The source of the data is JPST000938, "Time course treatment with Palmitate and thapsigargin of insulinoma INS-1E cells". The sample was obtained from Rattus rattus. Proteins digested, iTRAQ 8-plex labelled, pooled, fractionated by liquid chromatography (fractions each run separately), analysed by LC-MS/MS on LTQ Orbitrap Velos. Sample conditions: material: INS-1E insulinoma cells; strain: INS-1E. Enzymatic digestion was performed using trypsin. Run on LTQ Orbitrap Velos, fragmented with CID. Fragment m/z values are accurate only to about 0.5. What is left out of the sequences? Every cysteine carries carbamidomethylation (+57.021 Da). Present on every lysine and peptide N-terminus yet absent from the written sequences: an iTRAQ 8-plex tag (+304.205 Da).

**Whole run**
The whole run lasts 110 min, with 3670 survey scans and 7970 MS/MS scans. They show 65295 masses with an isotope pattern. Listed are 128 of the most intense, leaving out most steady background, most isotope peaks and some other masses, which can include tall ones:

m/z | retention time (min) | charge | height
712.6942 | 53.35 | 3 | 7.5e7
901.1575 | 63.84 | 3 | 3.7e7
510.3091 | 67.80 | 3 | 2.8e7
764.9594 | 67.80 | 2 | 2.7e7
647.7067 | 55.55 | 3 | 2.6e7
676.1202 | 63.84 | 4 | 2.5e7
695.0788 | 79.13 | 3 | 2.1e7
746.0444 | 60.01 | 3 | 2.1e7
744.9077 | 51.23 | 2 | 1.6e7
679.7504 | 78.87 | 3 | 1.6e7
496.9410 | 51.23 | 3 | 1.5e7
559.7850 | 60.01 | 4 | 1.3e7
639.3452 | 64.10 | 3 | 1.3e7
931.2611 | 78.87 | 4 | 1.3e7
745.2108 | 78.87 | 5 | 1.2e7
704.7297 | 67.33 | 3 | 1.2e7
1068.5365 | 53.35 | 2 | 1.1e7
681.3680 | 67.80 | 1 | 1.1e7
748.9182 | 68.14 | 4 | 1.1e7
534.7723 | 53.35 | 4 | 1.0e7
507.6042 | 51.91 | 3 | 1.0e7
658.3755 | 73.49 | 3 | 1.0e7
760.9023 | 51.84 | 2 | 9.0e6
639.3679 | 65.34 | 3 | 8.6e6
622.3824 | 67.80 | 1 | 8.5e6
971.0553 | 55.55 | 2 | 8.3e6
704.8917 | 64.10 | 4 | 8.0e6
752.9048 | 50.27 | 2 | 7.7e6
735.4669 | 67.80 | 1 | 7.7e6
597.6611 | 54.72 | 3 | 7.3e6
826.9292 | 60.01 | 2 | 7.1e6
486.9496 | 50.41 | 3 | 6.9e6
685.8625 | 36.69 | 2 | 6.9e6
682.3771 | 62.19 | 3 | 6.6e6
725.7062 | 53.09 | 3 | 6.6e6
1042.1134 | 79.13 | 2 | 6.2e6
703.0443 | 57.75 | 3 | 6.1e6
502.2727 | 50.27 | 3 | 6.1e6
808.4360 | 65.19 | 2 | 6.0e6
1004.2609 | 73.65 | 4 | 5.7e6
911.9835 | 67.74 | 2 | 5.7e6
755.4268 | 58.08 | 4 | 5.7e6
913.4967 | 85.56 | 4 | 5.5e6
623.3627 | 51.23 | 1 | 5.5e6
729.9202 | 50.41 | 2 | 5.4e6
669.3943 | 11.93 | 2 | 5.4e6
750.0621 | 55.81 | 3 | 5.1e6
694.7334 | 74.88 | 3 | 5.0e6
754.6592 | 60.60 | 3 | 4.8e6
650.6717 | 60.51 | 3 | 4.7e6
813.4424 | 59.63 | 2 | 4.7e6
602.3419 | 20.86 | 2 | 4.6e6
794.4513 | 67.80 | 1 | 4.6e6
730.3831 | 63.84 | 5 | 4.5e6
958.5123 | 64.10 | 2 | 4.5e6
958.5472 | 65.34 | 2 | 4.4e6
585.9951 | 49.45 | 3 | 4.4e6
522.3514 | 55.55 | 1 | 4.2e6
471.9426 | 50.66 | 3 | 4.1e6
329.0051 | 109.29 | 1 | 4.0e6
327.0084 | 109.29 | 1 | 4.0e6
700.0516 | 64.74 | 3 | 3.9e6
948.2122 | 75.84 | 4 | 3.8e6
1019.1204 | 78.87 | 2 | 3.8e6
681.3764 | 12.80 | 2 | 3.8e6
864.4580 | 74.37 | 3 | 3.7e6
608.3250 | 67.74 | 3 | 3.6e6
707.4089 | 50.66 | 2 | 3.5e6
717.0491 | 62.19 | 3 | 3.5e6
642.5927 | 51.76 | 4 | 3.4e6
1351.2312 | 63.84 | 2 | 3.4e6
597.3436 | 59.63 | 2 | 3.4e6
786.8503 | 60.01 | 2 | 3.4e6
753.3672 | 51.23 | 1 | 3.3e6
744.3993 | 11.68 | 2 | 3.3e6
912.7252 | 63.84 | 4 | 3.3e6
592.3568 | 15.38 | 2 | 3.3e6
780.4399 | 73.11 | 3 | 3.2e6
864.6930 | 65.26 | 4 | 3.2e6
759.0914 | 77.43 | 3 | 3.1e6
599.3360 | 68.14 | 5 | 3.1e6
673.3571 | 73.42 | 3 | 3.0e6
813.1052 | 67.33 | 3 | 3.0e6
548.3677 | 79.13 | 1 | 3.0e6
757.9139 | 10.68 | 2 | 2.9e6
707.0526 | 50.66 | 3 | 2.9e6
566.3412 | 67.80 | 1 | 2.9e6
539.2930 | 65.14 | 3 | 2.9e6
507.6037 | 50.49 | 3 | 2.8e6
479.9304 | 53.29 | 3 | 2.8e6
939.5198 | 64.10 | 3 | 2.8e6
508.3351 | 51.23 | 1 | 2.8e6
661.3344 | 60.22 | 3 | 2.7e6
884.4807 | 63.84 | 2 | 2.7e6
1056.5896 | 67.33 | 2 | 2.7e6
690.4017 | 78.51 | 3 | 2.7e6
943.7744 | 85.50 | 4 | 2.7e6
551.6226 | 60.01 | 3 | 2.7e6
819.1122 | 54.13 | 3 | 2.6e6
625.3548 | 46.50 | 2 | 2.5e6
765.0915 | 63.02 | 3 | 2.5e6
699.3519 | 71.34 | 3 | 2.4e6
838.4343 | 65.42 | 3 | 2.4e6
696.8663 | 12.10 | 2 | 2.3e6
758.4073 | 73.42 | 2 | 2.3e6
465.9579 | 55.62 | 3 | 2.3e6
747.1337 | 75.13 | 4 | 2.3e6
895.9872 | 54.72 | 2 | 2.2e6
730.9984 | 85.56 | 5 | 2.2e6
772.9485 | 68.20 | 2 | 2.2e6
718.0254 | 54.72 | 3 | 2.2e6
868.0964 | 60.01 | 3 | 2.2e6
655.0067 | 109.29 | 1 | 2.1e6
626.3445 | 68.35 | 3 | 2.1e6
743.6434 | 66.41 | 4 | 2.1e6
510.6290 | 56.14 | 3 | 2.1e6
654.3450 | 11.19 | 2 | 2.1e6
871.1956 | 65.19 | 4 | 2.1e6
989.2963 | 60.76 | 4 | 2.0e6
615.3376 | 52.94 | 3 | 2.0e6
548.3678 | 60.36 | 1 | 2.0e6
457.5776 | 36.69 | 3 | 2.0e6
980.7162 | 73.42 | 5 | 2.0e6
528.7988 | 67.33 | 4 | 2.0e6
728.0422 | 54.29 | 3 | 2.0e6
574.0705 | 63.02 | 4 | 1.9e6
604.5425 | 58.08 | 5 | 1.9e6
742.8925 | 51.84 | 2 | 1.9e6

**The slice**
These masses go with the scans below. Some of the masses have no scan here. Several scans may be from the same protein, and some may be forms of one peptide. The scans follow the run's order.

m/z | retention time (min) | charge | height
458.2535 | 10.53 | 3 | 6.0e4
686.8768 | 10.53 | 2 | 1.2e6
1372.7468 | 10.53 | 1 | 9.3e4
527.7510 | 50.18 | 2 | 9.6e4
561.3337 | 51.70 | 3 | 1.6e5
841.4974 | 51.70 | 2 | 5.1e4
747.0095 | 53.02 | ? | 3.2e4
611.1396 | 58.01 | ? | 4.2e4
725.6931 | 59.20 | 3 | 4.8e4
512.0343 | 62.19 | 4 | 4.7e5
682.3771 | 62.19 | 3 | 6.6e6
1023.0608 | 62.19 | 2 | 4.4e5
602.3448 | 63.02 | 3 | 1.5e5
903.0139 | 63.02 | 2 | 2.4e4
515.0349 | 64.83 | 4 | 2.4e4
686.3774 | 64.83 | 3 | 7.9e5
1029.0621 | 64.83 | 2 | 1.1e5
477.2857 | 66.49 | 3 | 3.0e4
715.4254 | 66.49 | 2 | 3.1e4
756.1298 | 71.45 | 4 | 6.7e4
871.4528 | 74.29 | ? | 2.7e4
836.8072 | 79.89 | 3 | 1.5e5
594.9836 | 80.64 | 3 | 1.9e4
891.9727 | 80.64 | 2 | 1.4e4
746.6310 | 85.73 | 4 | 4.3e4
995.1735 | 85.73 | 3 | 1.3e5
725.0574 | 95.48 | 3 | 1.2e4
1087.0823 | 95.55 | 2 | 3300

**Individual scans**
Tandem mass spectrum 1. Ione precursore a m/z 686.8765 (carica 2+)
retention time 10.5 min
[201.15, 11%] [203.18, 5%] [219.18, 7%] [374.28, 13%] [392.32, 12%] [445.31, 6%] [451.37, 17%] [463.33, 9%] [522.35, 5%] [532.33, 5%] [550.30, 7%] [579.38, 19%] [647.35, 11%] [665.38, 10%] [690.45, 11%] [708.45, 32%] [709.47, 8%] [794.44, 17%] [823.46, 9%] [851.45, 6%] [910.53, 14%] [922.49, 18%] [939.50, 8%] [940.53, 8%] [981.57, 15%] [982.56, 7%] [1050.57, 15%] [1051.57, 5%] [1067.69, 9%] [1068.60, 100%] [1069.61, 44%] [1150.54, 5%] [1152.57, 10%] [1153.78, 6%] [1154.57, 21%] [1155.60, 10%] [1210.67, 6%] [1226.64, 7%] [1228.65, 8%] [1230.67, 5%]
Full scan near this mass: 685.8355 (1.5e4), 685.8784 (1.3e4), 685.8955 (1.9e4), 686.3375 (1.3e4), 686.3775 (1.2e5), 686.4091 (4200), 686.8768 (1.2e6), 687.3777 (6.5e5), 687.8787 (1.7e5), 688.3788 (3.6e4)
Call: SASDEGAK
Conf.: 99%
Protein: Sialidase-1 (Neu1, Q99PW3, Rattus norvegicus)
Fragment ions:
[201.15, 11%][none] [203.18, 5%][none] [219.18, 7%][none] [374.28, 13%][none] [392.32, 12%][b1] [445.31, 6%][b2-H2O] [451.37, 17%][y1] [463.33, 9%][b2] [522.35, 5%][none] [532.33, 5%][b3-H2O] [550.30, 7%][b3] [579.38, 19%][y3] [647.35, 11%][b4-H2O] [665.38, 10%][b4] [690.45, 11%][y4-H2O] [708.45, 32%][y4] [709.47, 8%][y4 M+1] [794.44, 17%][b5] [823.46, 9%][y5] [851.45, 6%][b6] [910.53, 14%][y6] [922.49, 18%][b7] [939.50, 8%][none] [940.53, 8%][none] [981.57, 15%][y7] [982.56, 7%][y7 M+1] [1050.57, 15%][none] [1051.57, 5%][none] [1067.69, 9%][none] [1068.60, 100%][none] [1069.61, 44%][none] [1150.54, 5%][none] [1152.57, 10%][none] [1153.78, 6%][none] [1154.57, 21%][none] [1155.60, 10%][none] [1210.67, 6%][none] [1226.64, 7%][none] [1228.65, 8%][none] [1230.67, 5%][none]

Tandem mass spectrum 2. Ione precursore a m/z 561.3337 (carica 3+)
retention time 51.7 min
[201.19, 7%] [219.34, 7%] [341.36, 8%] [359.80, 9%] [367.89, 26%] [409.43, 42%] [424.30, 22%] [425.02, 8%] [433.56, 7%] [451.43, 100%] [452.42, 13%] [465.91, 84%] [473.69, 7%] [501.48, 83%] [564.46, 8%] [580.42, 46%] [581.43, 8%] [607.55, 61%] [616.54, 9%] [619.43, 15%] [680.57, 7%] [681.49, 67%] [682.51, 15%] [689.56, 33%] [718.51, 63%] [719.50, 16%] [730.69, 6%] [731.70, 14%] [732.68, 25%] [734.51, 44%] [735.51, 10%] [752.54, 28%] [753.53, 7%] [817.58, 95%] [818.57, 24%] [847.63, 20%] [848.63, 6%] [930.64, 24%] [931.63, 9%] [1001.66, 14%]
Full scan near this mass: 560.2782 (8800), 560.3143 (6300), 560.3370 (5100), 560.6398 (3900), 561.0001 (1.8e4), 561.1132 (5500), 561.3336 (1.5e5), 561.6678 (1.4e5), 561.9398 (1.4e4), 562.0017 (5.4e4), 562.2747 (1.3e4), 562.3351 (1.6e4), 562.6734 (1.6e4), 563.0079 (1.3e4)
Call: AAN[+0.9840]GVVLATEK
Conf.: 95%
Protein: Proteasome subunit alpha type-2 (Psma2, P17220, Rattus norvegicus)
Fragment ions:
[201.19, 7%][none] [219.34, 7%][none] [341.36, 8%][y3^2+] [359.80, 9%][b5^2+] [367.89, 26%][none] [409.43, 42%][b6^2+] [424.30, 22%][y5-H2O^2+] [425.02, 8%][none] [433.56, 7%][y5^2+] [451.43, 100%][y1] [452.42, 13%][y1 M+1] [465.91, 84%][b7^2+] [473.69, 7%][none] [501.48, 83%][b8^2+] [564.46, 8%][none] [580.42, 46%][y2] [581.43, 8%][y2 M+1] [607.55, 61%][b10-H2O^2+] [616.54, 9%][b10^2+] [619.43, 15%][b4] [680.57, 7%][none] [681.49, 67%][y3] [682.51, 15%][y3 M+1] [689.56, 33%][none] [718.51, 63%][b5] [719.50, 16%][b5 M+1] [730.69, 6%][none] [731.70, 14%][none] [732.68, 25%][none] [734.51, 44%][y4-H2O] [735.51, 10%][none] [752.54, 28%][y4] [753.53, 7%][y4 M+1] [817.58, 95%][b6] [818.57, 24%][b6 M+1] [847.63, 20%][y5-H2O] [848.63, 6%][none] [930.64, 24%][b7] [931.63, 9%][b7 M+1] [1001.66, 14%][b8]

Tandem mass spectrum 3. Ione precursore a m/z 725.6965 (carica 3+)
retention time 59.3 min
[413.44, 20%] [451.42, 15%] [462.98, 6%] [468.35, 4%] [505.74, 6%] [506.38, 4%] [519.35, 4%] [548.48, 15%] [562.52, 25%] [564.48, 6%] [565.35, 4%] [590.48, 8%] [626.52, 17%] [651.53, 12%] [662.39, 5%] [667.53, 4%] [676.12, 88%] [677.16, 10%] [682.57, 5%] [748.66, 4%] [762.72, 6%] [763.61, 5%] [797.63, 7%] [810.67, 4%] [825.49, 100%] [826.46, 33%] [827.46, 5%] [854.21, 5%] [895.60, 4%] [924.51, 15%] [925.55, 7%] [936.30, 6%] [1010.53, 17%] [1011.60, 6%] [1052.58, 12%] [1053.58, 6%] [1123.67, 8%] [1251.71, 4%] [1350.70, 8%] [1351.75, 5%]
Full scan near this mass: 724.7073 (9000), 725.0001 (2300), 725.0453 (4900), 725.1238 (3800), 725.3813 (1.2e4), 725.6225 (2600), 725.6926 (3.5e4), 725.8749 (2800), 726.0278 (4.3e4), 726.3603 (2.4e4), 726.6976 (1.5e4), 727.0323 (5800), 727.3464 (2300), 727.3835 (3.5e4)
Call: TLASAM[+15.9949]DIQVPYNM[+15.9949]ER
Conf.: 99%
Protein: Threonine synthase-like 2 (Thnsl2, Q5M7T9, Rattus norvegicus)
Fragment ions:
[413.44, 20%][y6^2+] [451.42, 15%][y3] [462.98, 6%][y7^2+] [468.35, 4%][none] [505.74, 6%][none] [506.38, 4%][none] [519.35, 4%][b2] [548.48, 15%][y4-NH3] [562.52, 25%][b8^2+ or a3] [564.48, 6%][none] [565.35, 4%][none] [590.48, 8%][b3] [626.52, 17%][b9^2+] [651.53, 12%][none] [662.39, 5%][none] [667.53, 4%][none] [676.12, 88%][b10^2+] [677.16, 10%][none] [682.57, 5%][none] [748.66, 4%][b5] [762.72, 6%][none] [763.61, 5%][none] [797.63, 7%][none] [810.67, 4%][none] [825.49, 100%][y6] [826.46, 33%][y6 M+1] [827.46, 5%][none] [854.21, 5%][b13-H2O^2+] [895.60, 4%][b6] [924.51, 15%][y7] [925.55, 7%][y7 M+1] [936.30, 6%][none] [1010.53, 17%][b7] [1011.60, 6%][b7 M+1] [1052.58, 12%][y8] [1053.58, 6%][y8 M+1] [1123.67, 8%][b8] [1251.71, 4%][b9] [1350.70, 8%][b10] [1351.75, 5%][b10 M+1]

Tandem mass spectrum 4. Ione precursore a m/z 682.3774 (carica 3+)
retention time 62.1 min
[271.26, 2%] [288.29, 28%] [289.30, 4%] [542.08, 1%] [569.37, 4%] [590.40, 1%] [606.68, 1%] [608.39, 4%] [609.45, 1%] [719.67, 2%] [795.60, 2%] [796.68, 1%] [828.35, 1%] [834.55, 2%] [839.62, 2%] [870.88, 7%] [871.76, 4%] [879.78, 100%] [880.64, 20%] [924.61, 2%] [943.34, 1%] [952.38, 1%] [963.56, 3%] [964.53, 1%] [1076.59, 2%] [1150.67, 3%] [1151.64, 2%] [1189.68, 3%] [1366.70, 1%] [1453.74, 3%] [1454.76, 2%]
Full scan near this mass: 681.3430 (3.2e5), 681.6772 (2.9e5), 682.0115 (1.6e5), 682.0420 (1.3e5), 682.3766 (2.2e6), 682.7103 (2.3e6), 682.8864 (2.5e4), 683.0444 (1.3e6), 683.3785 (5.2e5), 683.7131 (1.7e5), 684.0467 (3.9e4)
Call: SSEPEEIIPSRLDIR
Conf.: 90%
Protein: Tyrosine--tRNA ligase, cytoplasmic (Yars1, Q4KM49, Rattus norvegicus)
Fragment ions:
[271.26, 2%][none] [288.29, 28%][y2] [289.30, 4%][none] [542.08, 1%][none] [569.37, 4%][none] [590.40, 1%][none] [606.68, 1%][none] [608.39, 4%][b3] [609.45, 1%][b3 M+1] [719.67, 2%][y12^2+] [795.60, 2%][none] [796.68, 1%][none] [828.35, 1%][none] [834.55, 2%][b5] [839.62, 2%][none] [870.88, 7%][none] [871.76, 4%][none] [879.78, 100%][b13^2+] [880.64, 20%][none] [924.61, 2%][none] [943.34, 1%][none] [952.38, 1%][none] [963.56, 3%][b6] [964.53, 1%][b6 M+1] [1076.59, 2%][b7] [1150.67, 3%][none] [1151.64, 2%][none] [1189.68, 3%][b8] [1366.70, 1%][none] [1453.74, 3%][none] [1454.76, 2%][none]

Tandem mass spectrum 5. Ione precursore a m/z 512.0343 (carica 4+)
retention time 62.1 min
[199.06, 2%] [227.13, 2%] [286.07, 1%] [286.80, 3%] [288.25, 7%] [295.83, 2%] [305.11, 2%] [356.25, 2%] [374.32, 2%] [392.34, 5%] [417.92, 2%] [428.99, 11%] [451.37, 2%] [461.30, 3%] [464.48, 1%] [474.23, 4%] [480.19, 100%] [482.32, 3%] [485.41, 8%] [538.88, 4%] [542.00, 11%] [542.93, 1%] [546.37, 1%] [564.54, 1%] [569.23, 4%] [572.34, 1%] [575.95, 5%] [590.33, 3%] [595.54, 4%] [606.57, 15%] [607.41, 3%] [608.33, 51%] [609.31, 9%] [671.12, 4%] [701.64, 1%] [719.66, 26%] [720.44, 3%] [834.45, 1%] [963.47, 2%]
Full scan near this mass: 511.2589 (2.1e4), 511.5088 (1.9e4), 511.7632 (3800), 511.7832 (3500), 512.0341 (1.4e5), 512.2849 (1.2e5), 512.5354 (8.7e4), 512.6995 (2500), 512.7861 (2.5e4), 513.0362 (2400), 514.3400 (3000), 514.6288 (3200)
Same neutral mass as scan 4, at another charge and at about the same time. The peaks in common include scan 4's b3, y2 and y12^2+.
Call: SSEPEEIIPSRLDIR
Conf.: 99%
Protein: Tyrosine--tRNA ligase, cytoplasmic (Yars1, Q4KM49, Rattus norvegicus)
Fragment ions:
[199.06, 2%][none] [227.13, 2%][none] [286.07, 1%][none] [286.80, 3%][none] [288.25, 7%][y2] [295.83, 2%][none] [305.11, 2%][none] [356.25, 2%][none] [374.32, 2%][none] [392.34, 5%][b1] [417.92, 2%][none] [428.99, 11%][y7^2+] [451.37, 2%][none] [461.30, 3%][b2-H2O] [464.48, 1%][none] [474.23, 4%][none] [480.19, 100%][y12^3+] [482.32, 3%][none] [485.41, 8%][y8^2+] [538.88, 4%][b7^2+] [542.00, 11%][y9^2+] [542.93, 1%][none] [546.37, 1%][none] [564.54, 1%][none] [569.23, 4%][none] [572.34, 1%][none] [575.95, 5%][none] [590.33, 3%][b3-H2O] [595.54, 4%][b8^2+] [606.57, 15%][y10^2+] [607.41, 3%][none] [608.33, 51%][b3] [609.31, 9%][b3 M+1] [671.12, 4%][y11^2+] [701.64, 1%][none] [719.66, 26%][y12^2+] [720.44, 3%][none] [834.45, 1%][none] [963.47, 2%][none]

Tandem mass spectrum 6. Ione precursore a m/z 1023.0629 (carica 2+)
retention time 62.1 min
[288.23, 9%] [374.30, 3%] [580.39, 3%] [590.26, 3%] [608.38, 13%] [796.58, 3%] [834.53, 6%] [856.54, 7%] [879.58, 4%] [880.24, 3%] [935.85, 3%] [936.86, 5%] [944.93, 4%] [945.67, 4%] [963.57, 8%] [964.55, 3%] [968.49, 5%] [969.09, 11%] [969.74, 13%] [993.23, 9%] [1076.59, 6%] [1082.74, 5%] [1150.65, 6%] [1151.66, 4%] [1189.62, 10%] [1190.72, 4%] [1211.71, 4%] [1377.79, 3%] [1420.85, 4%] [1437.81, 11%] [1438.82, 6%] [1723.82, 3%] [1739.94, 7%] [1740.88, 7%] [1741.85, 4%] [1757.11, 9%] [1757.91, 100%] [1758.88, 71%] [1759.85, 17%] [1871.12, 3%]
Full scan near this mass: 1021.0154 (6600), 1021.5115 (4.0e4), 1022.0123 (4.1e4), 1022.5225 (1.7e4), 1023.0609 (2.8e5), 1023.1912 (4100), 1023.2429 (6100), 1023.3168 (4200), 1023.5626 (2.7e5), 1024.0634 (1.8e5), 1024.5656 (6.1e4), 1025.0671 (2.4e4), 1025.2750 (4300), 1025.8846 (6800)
Same neutral mass as scan 4, in a different charge state and at about the same time. Shared peaks include that scan's b3, b5, b6, b7, b8, b13^2+ and y2.
Call: SSEPEEIIPSRLDIR
Conf.: 99%
Protein: Tyrosine--tRNA ligase, cytoplasmic (Yars1, Q4KM49, Rattus norvegicus)
Fragment ions:
[288.23, 9%][y2] [374.30, 3%][none] [580.39, 3%][a3] [590.26, 3%][b3-H2O] [608.38, 13%][b3] [796.58, 3%][none] [834.53, 6%][b5] [856.54, 7%][y7] [879.58, 4%][b13^2+] [880.24, 3%][none] [935.85, 3%][none] [936.86, 5%][none] [944.93, 4%][none] [945.67, 4%][b6-H2O] [963.57, 8%][b6] [964.55, 3%][b6 M+1] [968.49, 5%][none] [969.09, 11%][none] [969.74, 13%][y8] [993.23, 9%][none] [1076.59, 6%][b7] [1082.74, 5%][y9] [1150.65, 6%][none] [1151.66, 4%][none] [1189.62, 10%][b8] [1190.72, 4%][b8 M+1] [1211.71, 4%][y10] [1377.79, 3%][none] [1420.85, 4%][y12-NH3] [1437.81, 11%][y12] [1438.82, 6%][y12 M+1] [1723.82, 3%][none] [1739.94, 7%][b13-H2O] [1740.88, 7%][none] [1741.85, 4%][none] [1757.11, 9%][none] [1757.91, 100%][b13] [1758.88, 71%][b13 M+1] [1759.85, 17%][none] [1871.12, 3%][b14]

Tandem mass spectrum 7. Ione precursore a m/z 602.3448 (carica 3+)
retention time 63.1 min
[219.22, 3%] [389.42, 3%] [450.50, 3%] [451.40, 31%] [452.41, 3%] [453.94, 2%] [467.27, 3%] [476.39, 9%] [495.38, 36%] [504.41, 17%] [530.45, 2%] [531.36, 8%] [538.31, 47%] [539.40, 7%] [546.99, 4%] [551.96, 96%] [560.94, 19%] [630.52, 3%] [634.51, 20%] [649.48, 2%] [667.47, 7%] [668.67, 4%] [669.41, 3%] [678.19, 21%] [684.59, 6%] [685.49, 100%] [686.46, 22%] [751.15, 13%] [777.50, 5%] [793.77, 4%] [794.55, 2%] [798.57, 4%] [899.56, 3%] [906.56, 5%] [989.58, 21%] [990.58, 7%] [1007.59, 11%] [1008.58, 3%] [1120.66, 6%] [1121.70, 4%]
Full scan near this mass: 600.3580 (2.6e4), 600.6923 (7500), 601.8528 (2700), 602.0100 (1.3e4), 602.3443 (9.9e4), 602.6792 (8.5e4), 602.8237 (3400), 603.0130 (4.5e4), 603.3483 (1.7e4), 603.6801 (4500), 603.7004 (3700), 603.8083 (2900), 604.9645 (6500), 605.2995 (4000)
Call: AMMRRGLM[+15.9949]SK
Conf.: 95%
Protein: DEAQ box RNA-dependent ATPase 1 (Dqx1, A0ABK0LC52, Rattus norvegicus)
Fragment ions:
[219.22, 3%][none] [389.42, 3%][none] [450.50, 3%][none] [451.40, 31%][y1] [452.41, 3%][y1 M+1] [453.94, 2%][none] [467.27, 3%][none] [476.39, 9%][none] [495.38, 36%][b6-H2O^2+] [504.41, 17%][b6^2+] [530.45, 2%][none] [531.36, 8%][none] [538.31, 47%][y2] [539.40, 7%][y2 M+1] [546.99, 4%][none] [551.96, 96%][b7-H2O^2+] [560.94, 19%][b7^2+] [630.52, 3%][none] [634.51, 20%][b8^2+] [649.48, 2%][none] [667.47, 7%][y3-H2O] [668.67, 4%][y3-H2O M+1] [669.41, 3%][none] [678.19, 21%][b9^2+] [684.59, 6%][none] [685.49, 100%][y3] [686.46, 22%][y3 M+1] [751.15, 13%][none] [777.50, 5%][b4-NH3] [793.77, 4%][none] [794.55, 2%][none] [798.57, 4%][y4] [899.56, 3%][none] [906.56, 5%][none] [989.58, 21%][b6-H2O] [990.58, 7%][none] [1007.59, 11%][b6] [1008.58, 3%][b6 M+1] [1120.66, 6%][b7] [1121.70, 4%][b7 M+1]

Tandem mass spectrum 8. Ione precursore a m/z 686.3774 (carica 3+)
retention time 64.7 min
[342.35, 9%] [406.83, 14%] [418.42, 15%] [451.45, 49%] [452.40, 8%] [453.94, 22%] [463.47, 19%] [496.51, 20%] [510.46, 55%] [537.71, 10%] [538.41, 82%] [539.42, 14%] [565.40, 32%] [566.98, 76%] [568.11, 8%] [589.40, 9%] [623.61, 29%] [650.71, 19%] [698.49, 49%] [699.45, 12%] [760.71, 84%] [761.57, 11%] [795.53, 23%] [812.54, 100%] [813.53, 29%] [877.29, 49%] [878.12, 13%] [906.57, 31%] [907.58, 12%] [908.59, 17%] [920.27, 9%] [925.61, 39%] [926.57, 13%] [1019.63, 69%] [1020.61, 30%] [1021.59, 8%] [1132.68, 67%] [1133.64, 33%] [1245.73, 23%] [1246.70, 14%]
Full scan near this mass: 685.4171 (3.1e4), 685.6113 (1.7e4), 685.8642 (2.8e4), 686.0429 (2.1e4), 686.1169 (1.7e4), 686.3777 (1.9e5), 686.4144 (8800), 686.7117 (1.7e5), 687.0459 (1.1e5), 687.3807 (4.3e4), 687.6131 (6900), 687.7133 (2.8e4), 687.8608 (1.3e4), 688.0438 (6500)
Call: IM[+15.9949]PEDIIINCSK
Conf.: 99%
Protein: DNA topoisomerase 1 (Top1, Q9WUL0, Rattus norvegicus)
Fragment ions:
[342.35, 9%][none] [406.83, 14%][y4^2+] [418.42, 15%][b1] [451.45, 49%][y1] [452.40, 8%][y1 M+1] [453.94, 22%][b5^2+] [463.47, 19%][y5^2+] [496.51, 20%][none] [510.46, 55%][b6^2+] [537.71, 10%][none] [538.41, 82%][y2] [539.42, 14%][y2 M+1] [565.40, 32%][b2] [566.98, 76%][b7^2+] [568.11, 8%][none] [589.40, 9%][none] [623.61, 29%][b8^2+] [650.71, 19%][none] [698.49, 49%][y3] [699.45, 12%][y3 M+1] [760.71, 84%][b10^2+] [761.57, 11%][none] [795.53, 23%][none] [812.54, 100%][y4] [813.53, 29%][y4 M+1] [877.29, 49%][none] [878.12, 13%][none] [906.57, 31%][b5] [907.58, 12%][none] [908.59, 17%][y5-NH3] [920.27, 9%][none] [925.61, 39%][y5] [926.57, 13%][y5 M+1] [1019.63, 69%][b6] [1020.61, 30%][b6 M+1] [1021.59, 8%][none] [1132.68, 67%][b7] [1133.64, 33%][b7 M+1] [1245.73, 23%][b8] [1246.70, 14%][b8 M+1]

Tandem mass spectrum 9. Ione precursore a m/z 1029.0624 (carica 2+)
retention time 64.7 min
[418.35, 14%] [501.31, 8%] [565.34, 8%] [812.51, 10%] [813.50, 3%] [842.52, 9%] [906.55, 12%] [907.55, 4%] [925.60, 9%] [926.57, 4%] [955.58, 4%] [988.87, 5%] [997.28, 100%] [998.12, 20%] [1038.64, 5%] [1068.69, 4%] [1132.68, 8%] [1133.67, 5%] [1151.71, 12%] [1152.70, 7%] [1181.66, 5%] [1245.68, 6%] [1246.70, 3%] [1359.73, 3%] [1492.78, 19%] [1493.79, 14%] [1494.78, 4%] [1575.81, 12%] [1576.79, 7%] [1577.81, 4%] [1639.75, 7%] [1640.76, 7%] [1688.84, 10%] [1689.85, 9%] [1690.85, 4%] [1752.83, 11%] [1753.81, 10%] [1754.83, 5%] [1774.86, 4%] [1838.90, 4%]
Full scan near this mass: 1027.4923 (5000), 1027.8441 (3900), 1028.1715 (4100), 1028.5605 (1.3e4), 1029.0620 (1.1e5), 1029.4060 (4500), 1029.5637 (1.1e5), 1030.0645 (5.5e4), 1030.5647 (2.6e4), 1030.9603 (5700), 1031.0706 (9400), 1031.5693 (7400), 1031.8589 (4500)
The same neutral mass as scan 8, at another charge and at about the same time. Recurring here: that scan's b1, b2, b5, b7, b8, y4 and y5.
Call: IM[+15.9949]PEDIIINCSK
Conf.: 99%
Protein: DNA topoisomerase 1 (Top1, Q9WUL0, Rattus norvegicus)
Fragment ions:
[418.35, 14%][b1] [501.31, 8%][none] [565.34, 8%][b2] [812.51, 10%][y4] [813.50, 3%][y4 M+1] [842.52, 9%][none] [906.55, 12%][b5] [907.55, 4%][none] [925.60, 9%][y5] [926.57, 4%][y5 M+1] [955.58, 4%][none] [988.87, 5%][none] [997.28, 100%][none] [998.12, 20%][none] [1038.64, 5%][y6] [1068.69, 4%][none] [1132.68, 8%][b7] [1133.67, 5%][none] [1151.71, 12%][y7] [1152.70, 7%][y7 M+1] [1181.66, 5%][none] [1245.68, 6%][b8] [1246.70, 3%][b8 M+1] [1359.73, 3%][b9] [1492.78, 19%][y10] [1493.79, 14%][y10 M+1] [1494.78, 4%][none] [1575.81, 12%][none] [1576.79, 7%][none] [1577.81, 4%][none] [1639.75, 7%][y11] [1640.76, 7%][y11 M+1] [1688.84, 10%][none] [1689.85, 9%][none] [1690.85, 4%][none] [1752.83, 11%][none] [1753.81, 10%][none] [1754.83, 5%][none] [1774.86, 4%][none] [1838.90, 4%][none]

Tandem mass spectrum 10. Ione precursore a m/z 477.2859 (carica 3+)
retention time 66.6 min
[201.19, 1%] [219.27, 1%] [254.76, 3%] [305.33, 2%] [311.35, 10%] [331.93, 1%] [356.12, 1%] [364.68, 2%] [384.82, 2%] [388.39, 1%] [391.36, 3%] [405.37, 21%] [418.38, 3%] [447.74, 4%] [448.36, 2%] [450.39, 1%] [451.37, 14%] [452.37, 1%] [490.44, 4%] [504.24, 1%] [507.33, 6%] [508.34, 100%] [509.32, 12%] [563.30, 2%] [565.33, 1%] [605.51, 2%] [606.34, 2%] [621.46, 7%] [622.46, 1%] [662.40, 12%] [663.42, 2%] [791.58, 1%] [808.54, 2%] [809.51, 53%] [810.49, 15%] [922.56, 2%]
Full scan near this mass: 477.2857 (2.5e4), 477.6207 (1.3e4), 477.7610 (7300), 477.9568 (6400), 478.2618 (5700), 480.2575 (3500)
Call: IDEFIGK
Conf.: 99%
Protein: Zinc finger protein ZPR1 (Zpr1, A6J476, Rattus norvegicus)
Fragment ions:
[201.19, 1%][none] [219.27, 1%][none] [254.76, 3%][y2^2+] [305.33, 2%][none] [311.35, 10%][y3^2+] [331.93, 1%][none] [356.12, 1%][none] [364.68, 2%][none] [384.82, 2%][y4^2+] [388.39, 1%][none] [391.36, 3%][none] [405.37, 21%][b4^2+] [418.38, 3%][b1] [447.74, 4%][none] [448.36, 2%][none] [450.39, 1%][none] [451.37, 14%][y1] [452.37, 1%][y1 M+1] [490.44, 4%][none] [504.24, 1%][none] [507.33, 6%][none] [508.34, 100%][y2] [509.32, 12%][y2 M+1] [563.30, 2%][none] [565.33, 1%][none] [605.51, 2%][none] [606.34, 2%][none] [621.46, 7%][y3] [622.46, 1%][y3 M+1] [662.40, 12%][b3] [663.42, 2%][b3 M+1] [791.58, 1%][none] [808.54, 2%][none] [809.51, 53%][b4] [810.49, 15%][b4 M+1] [922.56, 2%][b5]

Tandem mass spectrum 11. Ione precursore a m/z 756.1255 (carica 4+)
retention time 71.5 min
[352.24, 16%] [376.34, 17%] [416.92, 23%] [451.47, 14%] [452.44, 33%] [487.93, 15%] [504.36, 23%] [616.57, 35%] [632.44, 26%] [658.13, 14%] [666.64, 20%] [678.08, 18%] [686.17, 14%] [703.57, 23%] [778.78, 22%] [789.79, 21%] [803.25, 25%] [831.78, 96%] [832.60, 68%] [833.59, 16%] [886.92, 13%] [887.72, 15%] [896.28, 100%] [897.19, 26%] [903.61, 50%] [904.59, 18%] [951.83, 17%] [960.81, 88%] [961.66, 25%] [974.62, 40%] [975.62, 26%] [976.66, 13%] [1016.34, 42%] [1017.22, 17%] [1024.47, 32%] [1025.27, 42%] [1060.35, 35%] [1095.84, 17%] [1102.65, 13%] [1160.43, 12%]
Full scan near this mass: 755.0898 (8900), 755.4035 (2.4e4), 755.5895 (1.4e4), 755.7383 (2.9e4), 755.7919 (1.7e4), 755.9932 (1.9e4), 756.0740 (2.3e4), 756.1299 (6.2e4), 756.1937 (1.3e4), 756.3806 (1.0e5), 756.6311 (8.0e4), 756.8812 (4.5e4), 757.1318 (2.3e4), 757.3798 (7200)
Call: AQQAEAAQEEGLCLDVHALEELHR
Conf.: 99%
Protein: Alanine--tRNA ligase, mitochondrial (Aars2, D3ZX08, Rattus norvegicus)
Fragment ions:
[352.24, 16%][none] [376.34, 17%][b1] [416.92, 23%][b5^2+] [451.47, 14%][none] [452.44, 33%][b6^2+] [487.93, 15%][b7^2+] [504.36, 23%][b2] [616.57, 35%][b9^2+] [632.44, 26%][b3] [658.13, 14%][none] [666.64, 20%][y11^2+] [678.08, 18%][none] [686.17, 14%][none] [703.57, 23%][b4] [778.78, 22%][none] [789.79, 21%][none] [803.25, 25%][y13^2+] [831.78, 96%][y14^2+] [832.60, 68%][none] [833.59, 16%][none] [886.92, 13%][none] [887.72, 15%][none] [896.28, 100%][y15^2+] [897.19, 26%][none] [903.61, 50%][b6] [904.59, 18%][b6 M+1] [951.83, 17%][none] [960.81, 88%][y16^2+] [961.66, 25%][none] [974.62, 40%][b7] [975.62, 26%][b7 M+1] [976.66, 13%][none] [1016.34, 42%][none] [1017.22, 17%][none] [1024.47, 32%][y17^2+] [1025.27, 42%][none] [1060.35, 35%][y18^2+] [1095.84, 17%][y19^2+] [1102.65, 13%][b8] [1160.43, 12%][y20^2+]

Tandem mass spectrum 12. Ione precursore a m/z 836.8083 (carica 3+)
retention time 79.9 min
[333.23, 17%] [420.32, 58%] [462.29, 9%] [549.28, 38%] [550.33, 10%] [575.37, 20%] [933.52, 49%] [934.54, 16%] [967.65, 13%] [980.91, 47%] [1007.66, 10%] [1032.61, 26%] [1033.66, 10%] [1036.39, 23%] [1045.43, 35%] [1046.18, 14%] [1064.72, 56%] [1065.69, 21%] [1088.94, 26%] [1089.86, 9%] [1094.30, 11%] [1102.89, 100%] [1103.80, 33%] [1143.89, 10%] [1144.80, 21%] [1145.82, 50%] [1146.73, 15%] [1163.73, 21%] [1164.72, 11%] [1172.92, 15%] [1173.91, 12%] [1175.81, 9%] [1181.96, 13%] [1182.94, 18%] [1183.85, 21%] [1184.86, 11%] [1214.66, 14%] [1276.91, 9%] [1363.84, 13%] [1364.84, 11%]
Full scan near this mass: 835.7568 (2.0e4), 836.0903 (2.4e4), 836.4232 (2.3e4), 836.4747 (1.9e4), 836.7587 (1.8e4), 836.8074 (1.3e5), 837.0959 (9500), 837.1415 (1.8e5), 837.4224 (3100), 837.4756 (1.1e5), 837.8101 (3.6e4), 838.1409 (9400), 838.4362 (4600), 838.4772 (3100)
Call: DEPTGEVLSLVGKLEGTR
Conf.: 99%
Protein: U5 small nuclear ribonucleoprotein 200 kDa helicase (Snrnp200, F1LNJ2, Rattus norvegicus)
Fragment ions:
[333.23, 17%][y3] [420.32, 58%][b1] [462.29, 9%][y4] [549.28, 38%][b2] [550.33, 10%][b2 M+1] [575.37, 20%][y5] [933.52, 49%][b6] [934.54, 16%][b6 M+1] [967.65, 13%][b13^2+] [980.91, 47%][y16^2+] [1007.66, 10%][y6] [1032.61, 26%][b7] [1033.66, 10%][b7 M+1] [1036.39, 23%][y17-H2O^2+] [1045.43, 35%][y17^2+] [1046.18, 14%][none] [1064.72, 56%][y7] [1065.69, 21%][y7 M+1] [1088.94, 26%][b15^2+] [1089.86, 9%][none] [1094.30, 11%][none] [1102.89, 100%][none] [1103.80, 33%][none] [1143.89, 10%][none] [1144.80, 21%][none] [1145.82, 50%][b8 or y8-H2O] [1146.73, 15%][none] [1163.73, 21%][y8] [1164.72, 11%][y8 M+1] [1172.92, 15%][none] [1173.91, 12%][none] [1175.81, 9%][none] [1181.96, 13%][none] [1182.94, 18%][none] [1183.85, 21%][none] [1184.86, 11%][none] [1214.66, 14%][b9-H2O] [1276.91, 9%][y9] [1363.84, 13%][y10] [1364.84, 11%][y10 M+1]

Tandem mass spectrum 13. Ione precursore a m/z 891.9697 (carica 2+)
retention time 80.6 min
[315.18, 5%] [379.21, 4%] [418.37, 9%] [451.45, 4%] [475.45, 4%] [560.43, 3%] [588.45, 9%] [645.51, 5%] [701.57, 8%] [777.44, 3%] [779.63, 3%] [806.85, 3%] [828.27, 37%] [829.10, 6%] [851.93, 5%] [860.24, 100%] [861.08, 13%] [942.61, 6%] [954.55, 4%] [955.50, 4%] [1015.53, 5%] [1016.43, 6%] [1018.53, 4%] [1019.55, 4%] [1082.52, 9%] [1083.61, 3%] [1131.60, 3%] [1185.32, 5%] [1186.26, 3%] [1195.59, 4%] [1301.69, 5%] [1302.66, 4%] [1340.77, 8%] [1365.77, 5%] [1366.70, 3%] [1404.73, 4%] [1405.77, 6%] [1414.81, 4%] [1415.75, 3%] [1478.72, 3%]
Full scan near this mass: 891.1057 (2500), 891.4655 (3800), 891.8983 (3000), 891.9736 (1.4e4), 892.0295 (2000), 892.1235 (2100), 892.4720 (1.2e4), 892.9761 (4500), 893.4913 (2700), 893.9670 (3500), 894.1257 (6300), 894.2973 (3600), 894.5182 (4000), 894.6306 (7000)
Call: LGLLGALM[+15.9949]AEDGM[+15.9949]R
Conf.: 99%
Protein: SUMO specific peptidase 3 (Senp3, A0A8I6AGU4, Rattus norvegicus)
Fragment ions:
[315.18, 5%][none] [379.21, 4%][y3] [418.37, 9%][b1] [451.45, 4%][none] [475.45, 4%][b2] [560.43, 3%][a3] [588.45, 9%][b3] [645.51, 5%][none] [701.57, 8%][b4] [777.44, 3%][none] [779.63, 3%][none] [806.85, 3%][none] [828.27, 37%][none] [829.10, 6%][none] [851.93, 5%][none] [860.24, 100%][none] [861.08, 13%][none] [942.61, 6%][b7] [954.55, 4%][y8] [955.50, 4%][none] [1015.53, 5%][none] [1016.43, 6%][none] [1018.53, 4%][none] [1019.55, 4%][none] [1082.52, 9%][y10] [1083.61, 3%][y10 M+1] [1131.60, 3%][none] [1185.32, 5%][none] [1186.26, 3%][none] [1195.59, 4%][y11] [1301.69, 5%][none] [1302.66, 4%][none] [1340.77, 8%][none] [1365.77, 5%][y13] [1366.70, 3%][y13 M+1] [1404.73, 4%][b11] [1405.77, 6%][none] [1414.81, 4%][none] [1415.75, 3%][none] [1478.72, 3%][none]

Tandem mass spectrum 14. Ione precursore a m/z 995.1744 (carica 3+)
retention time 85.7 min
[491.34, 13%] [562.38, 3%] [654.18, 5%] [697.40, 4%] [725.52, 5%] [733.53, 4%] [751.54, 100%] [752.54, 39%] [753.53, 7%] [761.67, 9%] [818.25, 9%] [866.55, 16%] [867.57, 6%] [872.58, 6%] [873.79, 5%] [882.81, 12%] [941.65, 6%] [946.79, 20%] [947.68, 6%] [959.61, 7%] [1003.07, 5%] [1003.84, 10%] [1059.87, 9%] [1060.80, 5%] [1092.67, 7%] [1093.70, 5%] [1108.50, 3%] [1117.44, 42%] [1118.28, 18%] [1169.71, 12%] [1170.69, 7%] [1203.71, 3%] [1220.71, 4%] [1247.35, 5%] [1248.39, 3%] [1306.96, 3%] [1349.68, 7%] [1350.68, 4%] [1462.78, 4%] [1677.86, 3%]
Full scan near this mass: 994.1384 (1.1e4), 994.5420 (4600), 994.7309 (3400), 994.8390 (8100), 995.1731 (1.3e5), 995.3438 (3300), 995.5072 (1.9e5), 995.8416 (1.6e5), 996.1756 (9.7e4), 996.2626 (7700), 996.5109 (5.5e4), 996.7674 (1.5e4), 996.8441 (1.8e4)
Call: ADAYFSPIHSQLEQLLDPSSFTGR
Conf.: 99%
Protein: Adenylosuccinate lyase (Adsl, A6HSY1, Rattus norvegicus)
Fragment ions:
[491.34, 13%][b2] [562.38, 3%][b3] [654.18, 5%][b9^2+] [697.40, 4%][none] [725.52, 5%][b4] [733.53, 4%][y7-H2O] [751.54, 100%][y7] [752.54, 39%][y7 M+1] [753.53, 7%][none] [761.67, 9%][b11^2+] [818.25, 9%][b12^2+] [866.55, 16%][y8] [867.57, 6%][y8 M+1] [872.58, 6%][b5] [873.79, 5%][none] [882.81, 12%][b13^2+] [941.65, 6%][b6-H2O] [946.79, 20%][b14^2+] [947.68, 6%][none] [959.61, 7%][b6] [1003.07, 5%][b15^2+] [1003.84, 10%][none] [1059.87, 9%][b16^2+] [1060.80, 5%][none] [1092.67, 7%][y10] [1093.70, 5%][y10 M+1] [1108.50, 3%][none] [1117.44, 42%][b17^2+] [1118.28, 18%][none] [1169.71, 12%][b8] [1170.69, 7%][b8 M+1] [1203.71, 3%][y11-NH3] [1220.71, 4%][y11] [1247.35, 5%][y22^2+] [1248.39, 3%][none] [1306.96, 3%][b9] [1349.68, 7%][y12] [1350.68, 4%][y12 M+1] [1462.78, 4%][y13] [1677.86, 3%][y15]

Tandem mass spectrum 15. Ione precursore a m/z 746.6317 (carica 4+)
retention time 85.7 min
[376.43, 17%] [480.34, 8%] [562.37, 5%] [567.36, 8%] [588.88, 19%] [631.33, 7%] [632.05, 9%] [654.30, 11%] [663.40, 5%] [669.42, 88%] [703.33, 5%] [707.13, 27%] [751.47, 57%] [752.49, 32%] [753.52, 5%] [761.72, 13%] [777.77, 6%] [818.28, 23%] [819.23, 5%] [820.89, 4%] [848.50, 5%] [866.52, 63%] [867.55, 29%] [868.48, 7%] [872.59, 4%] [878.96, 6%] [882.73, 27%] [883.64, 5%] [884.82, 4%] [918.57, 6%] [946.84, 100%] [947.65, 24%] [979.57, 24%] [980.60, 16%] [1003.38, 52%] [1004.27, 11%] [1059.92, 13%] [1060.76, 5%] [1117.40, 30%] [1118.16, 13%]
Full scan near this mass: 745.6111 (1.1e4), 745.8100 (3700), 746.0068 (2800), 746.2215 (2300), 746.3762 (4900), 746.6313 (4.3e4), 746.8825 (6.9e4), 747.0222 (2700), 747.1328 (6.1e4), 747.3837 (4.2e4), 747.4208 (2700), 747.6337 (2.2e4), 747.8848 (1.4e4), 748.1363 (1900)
The same neutral mass as scan 14, in a different charge state and at about the same time. The peaks in common include scan 14's b12^2+, b13^2+, b14^2+, b15^2+, b16^2+, b17^2+, y7 and y8.
Call: ADAYFSPIHSQLEQLLDPSSFTGR
Conf.: 99%
Protein: Adenylosuccinate lyase (Adsl, A6HSY1, Rattus norvegicus)
Fragment ions:
[376.43, 17%][y7^2+ or b1] [480.34, 8%][y4] [562.37, 5%][b3] [567.36, 8%][y5] [588.88, 19%][none] [631.33, 7%][none] [632.05, 9%][none] [654.30, 11%][y6] [663.40, 5%][none] [669.42, 88%][none] [703.33, 5%][none] [707.13, 27%][none] [751.47, 57%][y7] [752.49, 32%][y7 M+1] [753.52, 5%][none] [761.72, 13%][b11^2+] [777.77, 6%][none] [818.28, 23%][b12^2+] [819.23, 5%][none] [820.89, 4%][none] [848.50, 5%][y8-H2O] [866.52, 63%][y8] [867.55, 29%][y8 M+1] [868.48, 7%][none] [872.59, 4%][b5] [878.96, 6%][none] [882.73, 27%][b13^2+] [883.64, 5%][none] [884.82, 4%][none] [918.57, 6%][none] [946.84, 100%][b14^2+] [947.65, 24%][none] [979.57, 24%][y9] [980.60, 16%][y9 M+1] [1003.38, 52%][b15^2+] [1004.27, 11%][none] [1059.92, 13%][b16^2+] [1060.76, 5%][none] [1117.40, 30%][b17^2+] [1118.16, 13%][none]

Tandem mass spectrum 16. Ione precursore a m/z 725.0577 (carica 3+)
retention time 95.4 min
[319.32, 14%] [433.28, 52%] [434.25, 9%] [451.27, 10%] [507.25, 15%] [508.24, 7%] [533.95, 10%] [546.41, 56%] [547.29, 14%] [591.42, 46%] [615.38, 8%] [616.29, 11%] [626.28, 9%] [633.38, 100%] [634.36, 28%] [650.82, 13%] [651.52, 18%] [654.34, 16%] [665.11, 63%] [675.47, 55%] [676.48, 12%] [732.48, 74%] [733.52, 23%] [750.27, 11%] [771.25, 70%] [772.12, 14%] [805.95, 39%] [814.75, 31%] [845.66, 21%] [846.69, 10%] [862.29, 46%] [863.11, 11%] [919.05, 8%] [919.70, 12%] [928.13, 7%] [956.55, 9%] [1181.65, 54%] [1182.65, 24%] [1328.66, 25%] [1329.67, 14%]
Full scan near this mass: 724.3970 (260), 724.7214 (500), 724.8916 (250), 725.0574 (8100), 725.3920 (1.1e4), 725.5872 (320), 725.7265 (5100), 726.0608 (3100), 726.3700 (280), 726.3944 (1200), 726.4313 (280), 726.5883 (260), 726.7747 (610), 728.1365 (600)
Call: AGLEPFFDFIVSINGSR
Conf.: 99%
Protein: Golgi reassembly stacking protein 2 (Gorasp2, A0A8I6A616, Rattus norvegicus)
Fragment ions:
[319.32, 14%][y3] [433.28, 52%][y4 or b2] [434.25, 9%][none] [451.27, 10%][none] [507.25, 15%][none] [508.24, 7%][none] [533.95, 10%][b7^2+] [546.41, 56%][b3 or y5] [547.29, 14%][none] [591.42, 46%][b8^2+] [615.38, 8%][y6-H2O] [616.29, 11%][y6-NH3] [626.28, 9%][none] [633.38, 100%][y6] [634.36, 28%][y6 M+1] [650.82, 13%][none] [651.52, 18%][none] [654.34, 16%][none] [665.11, 63%][b9^2+] [675.47, 55%][b4] [676.48, 12%][b4 M+1] [732.48, 74%][y7] [733.52, 23%][y7 M+1] [750.27, 11%][y13^2+] [771.25, 70%][b11^2+] [772.12, 14%][none] [805.95, 39%][none] [814.75, 31%][y14^2+ or b12^2+] [845.66, 21%][y8] [846.69, 10%][y8 M+1] [862.29, 46%][b13-H2O^2+ or y15-H2O^2+] [863.11, 11%][none] [919.05, 8%][b14-H2O^2+] [919.70, 12%][none] [928.13, 7%][b14^2+] [956.55, 9%][b15^2+] [1181.65, 54%][b8] [1182.65, 24%][b8 M+1] [1328.66, 25%][b9] [1329.67, 14%][b9 M+1]

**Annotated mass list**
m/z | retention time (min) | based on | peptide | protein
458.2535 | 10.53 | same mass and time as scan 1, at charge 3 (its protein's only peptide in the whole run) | SASDEGAK | Neu1 (rests on one peptide)
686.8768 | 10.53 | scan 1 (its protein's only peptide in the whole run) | SASDEGAK | Neu1 (rests on one peptide)
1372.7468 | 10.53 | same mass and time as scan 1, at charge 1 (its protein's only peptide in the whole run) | SASDEGAK | Neu1 (rests on one peptide)
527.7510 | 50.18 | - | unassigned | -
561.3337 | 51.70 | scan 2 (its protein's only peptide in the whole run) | AAN[+0.9840]GVVLATEK | Psma2 (rests on one peptide)
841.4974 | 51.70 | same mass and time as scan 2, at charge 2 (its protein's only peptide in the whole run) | AAN[+0.9840]GVVLATEK | Psma2 (rests on one peptide)
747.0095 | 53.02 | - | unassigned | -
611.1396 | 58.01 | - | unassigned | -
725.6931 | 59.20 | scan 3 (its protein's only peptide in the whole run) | TLASAM[+15.9949]DIQVPYNM[+15.9949]ER | Thnsl2 (rests on one peptide)
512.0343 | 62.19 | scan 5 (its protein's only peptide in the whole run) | SSEPEEIIPSRLDIR | Yars1 (rests on one peptide)
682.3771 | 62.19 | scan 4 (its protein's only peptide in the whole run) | SSEPEEIIPSRLDIR | Yars1 (rests on one peptide)
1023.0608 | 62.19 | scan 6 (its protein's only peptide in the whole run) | SSEPEEIIPSRLDIR | Yars1 (rests on one peptide)
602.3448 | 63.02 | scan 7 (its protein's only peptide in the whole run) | AMMRRGLM[+15.9949]SK | Dqx1 (rests on one peptide)
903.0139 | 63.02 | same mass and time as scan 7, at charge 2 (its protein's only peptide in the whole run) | AMMRRGLM[+15.9949]SK | Dqx1 (rests on one peptide)
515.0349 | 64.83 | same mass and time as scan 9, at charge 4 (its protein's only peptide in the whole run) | IM[+15.9949]PEDIIINCSK | Top1 (rests on one peptide)
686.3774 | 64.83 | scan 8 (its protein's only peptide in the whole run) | IM[+15.9949]PEDIIINCSK | Top1 (rests on one peptide)
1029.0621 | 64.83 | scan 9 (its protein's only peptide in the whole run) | IM[+15.9949]PEDIIINCSK | Top1 (rests on one peptide)
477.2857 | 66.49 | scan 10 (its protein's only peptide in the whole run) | IDEFIGK | Zpr1 (rests on one peptide)
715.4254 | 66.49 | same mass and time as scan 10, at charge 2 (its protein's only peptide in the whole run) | IDEFIGK | Zpr1 (rests on one peptide)
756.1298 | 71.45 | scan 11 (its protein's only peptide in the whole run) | AQQAEAAQEEGLCLDVHALEELHR | Aars2 (rests on one peptide)
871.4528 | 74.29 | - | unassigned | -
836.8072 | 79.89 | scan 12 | DEPTGEVLSLVGKLEGTR | Snrnp200
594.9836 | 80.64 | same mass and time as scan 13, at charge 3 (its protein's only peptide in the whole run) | LGLLGALM[+15.9949]AEDGM[+15.9949]R | Senp3 (rests on one peptide)
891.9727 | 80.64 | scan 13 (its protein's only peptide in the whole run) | LGLLGALM[+15.9949]AEDGM[+15.9949]R | Senp3 (rests on one peptide)
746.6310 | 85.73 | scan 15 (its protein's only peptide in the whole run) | ADAYFSPIHSQLEQLLDPSSFTGR | Adsl (rests on one peptide)
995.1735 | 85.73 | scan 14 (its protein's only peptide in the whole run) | ADAYFSPIHSQLEQLLDPSSFTGR | Adsl (rests on one peptide)
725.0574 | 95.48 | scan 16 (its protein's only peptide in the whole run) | AGLEPFFDFIVSINGSR | Gorasp2 (rests on one peptide)
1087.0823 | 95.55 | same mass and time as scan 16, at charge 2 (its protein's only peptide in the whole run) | AGLEPFFDFIVSINGSR | Gorasp2 (rests on one peptide)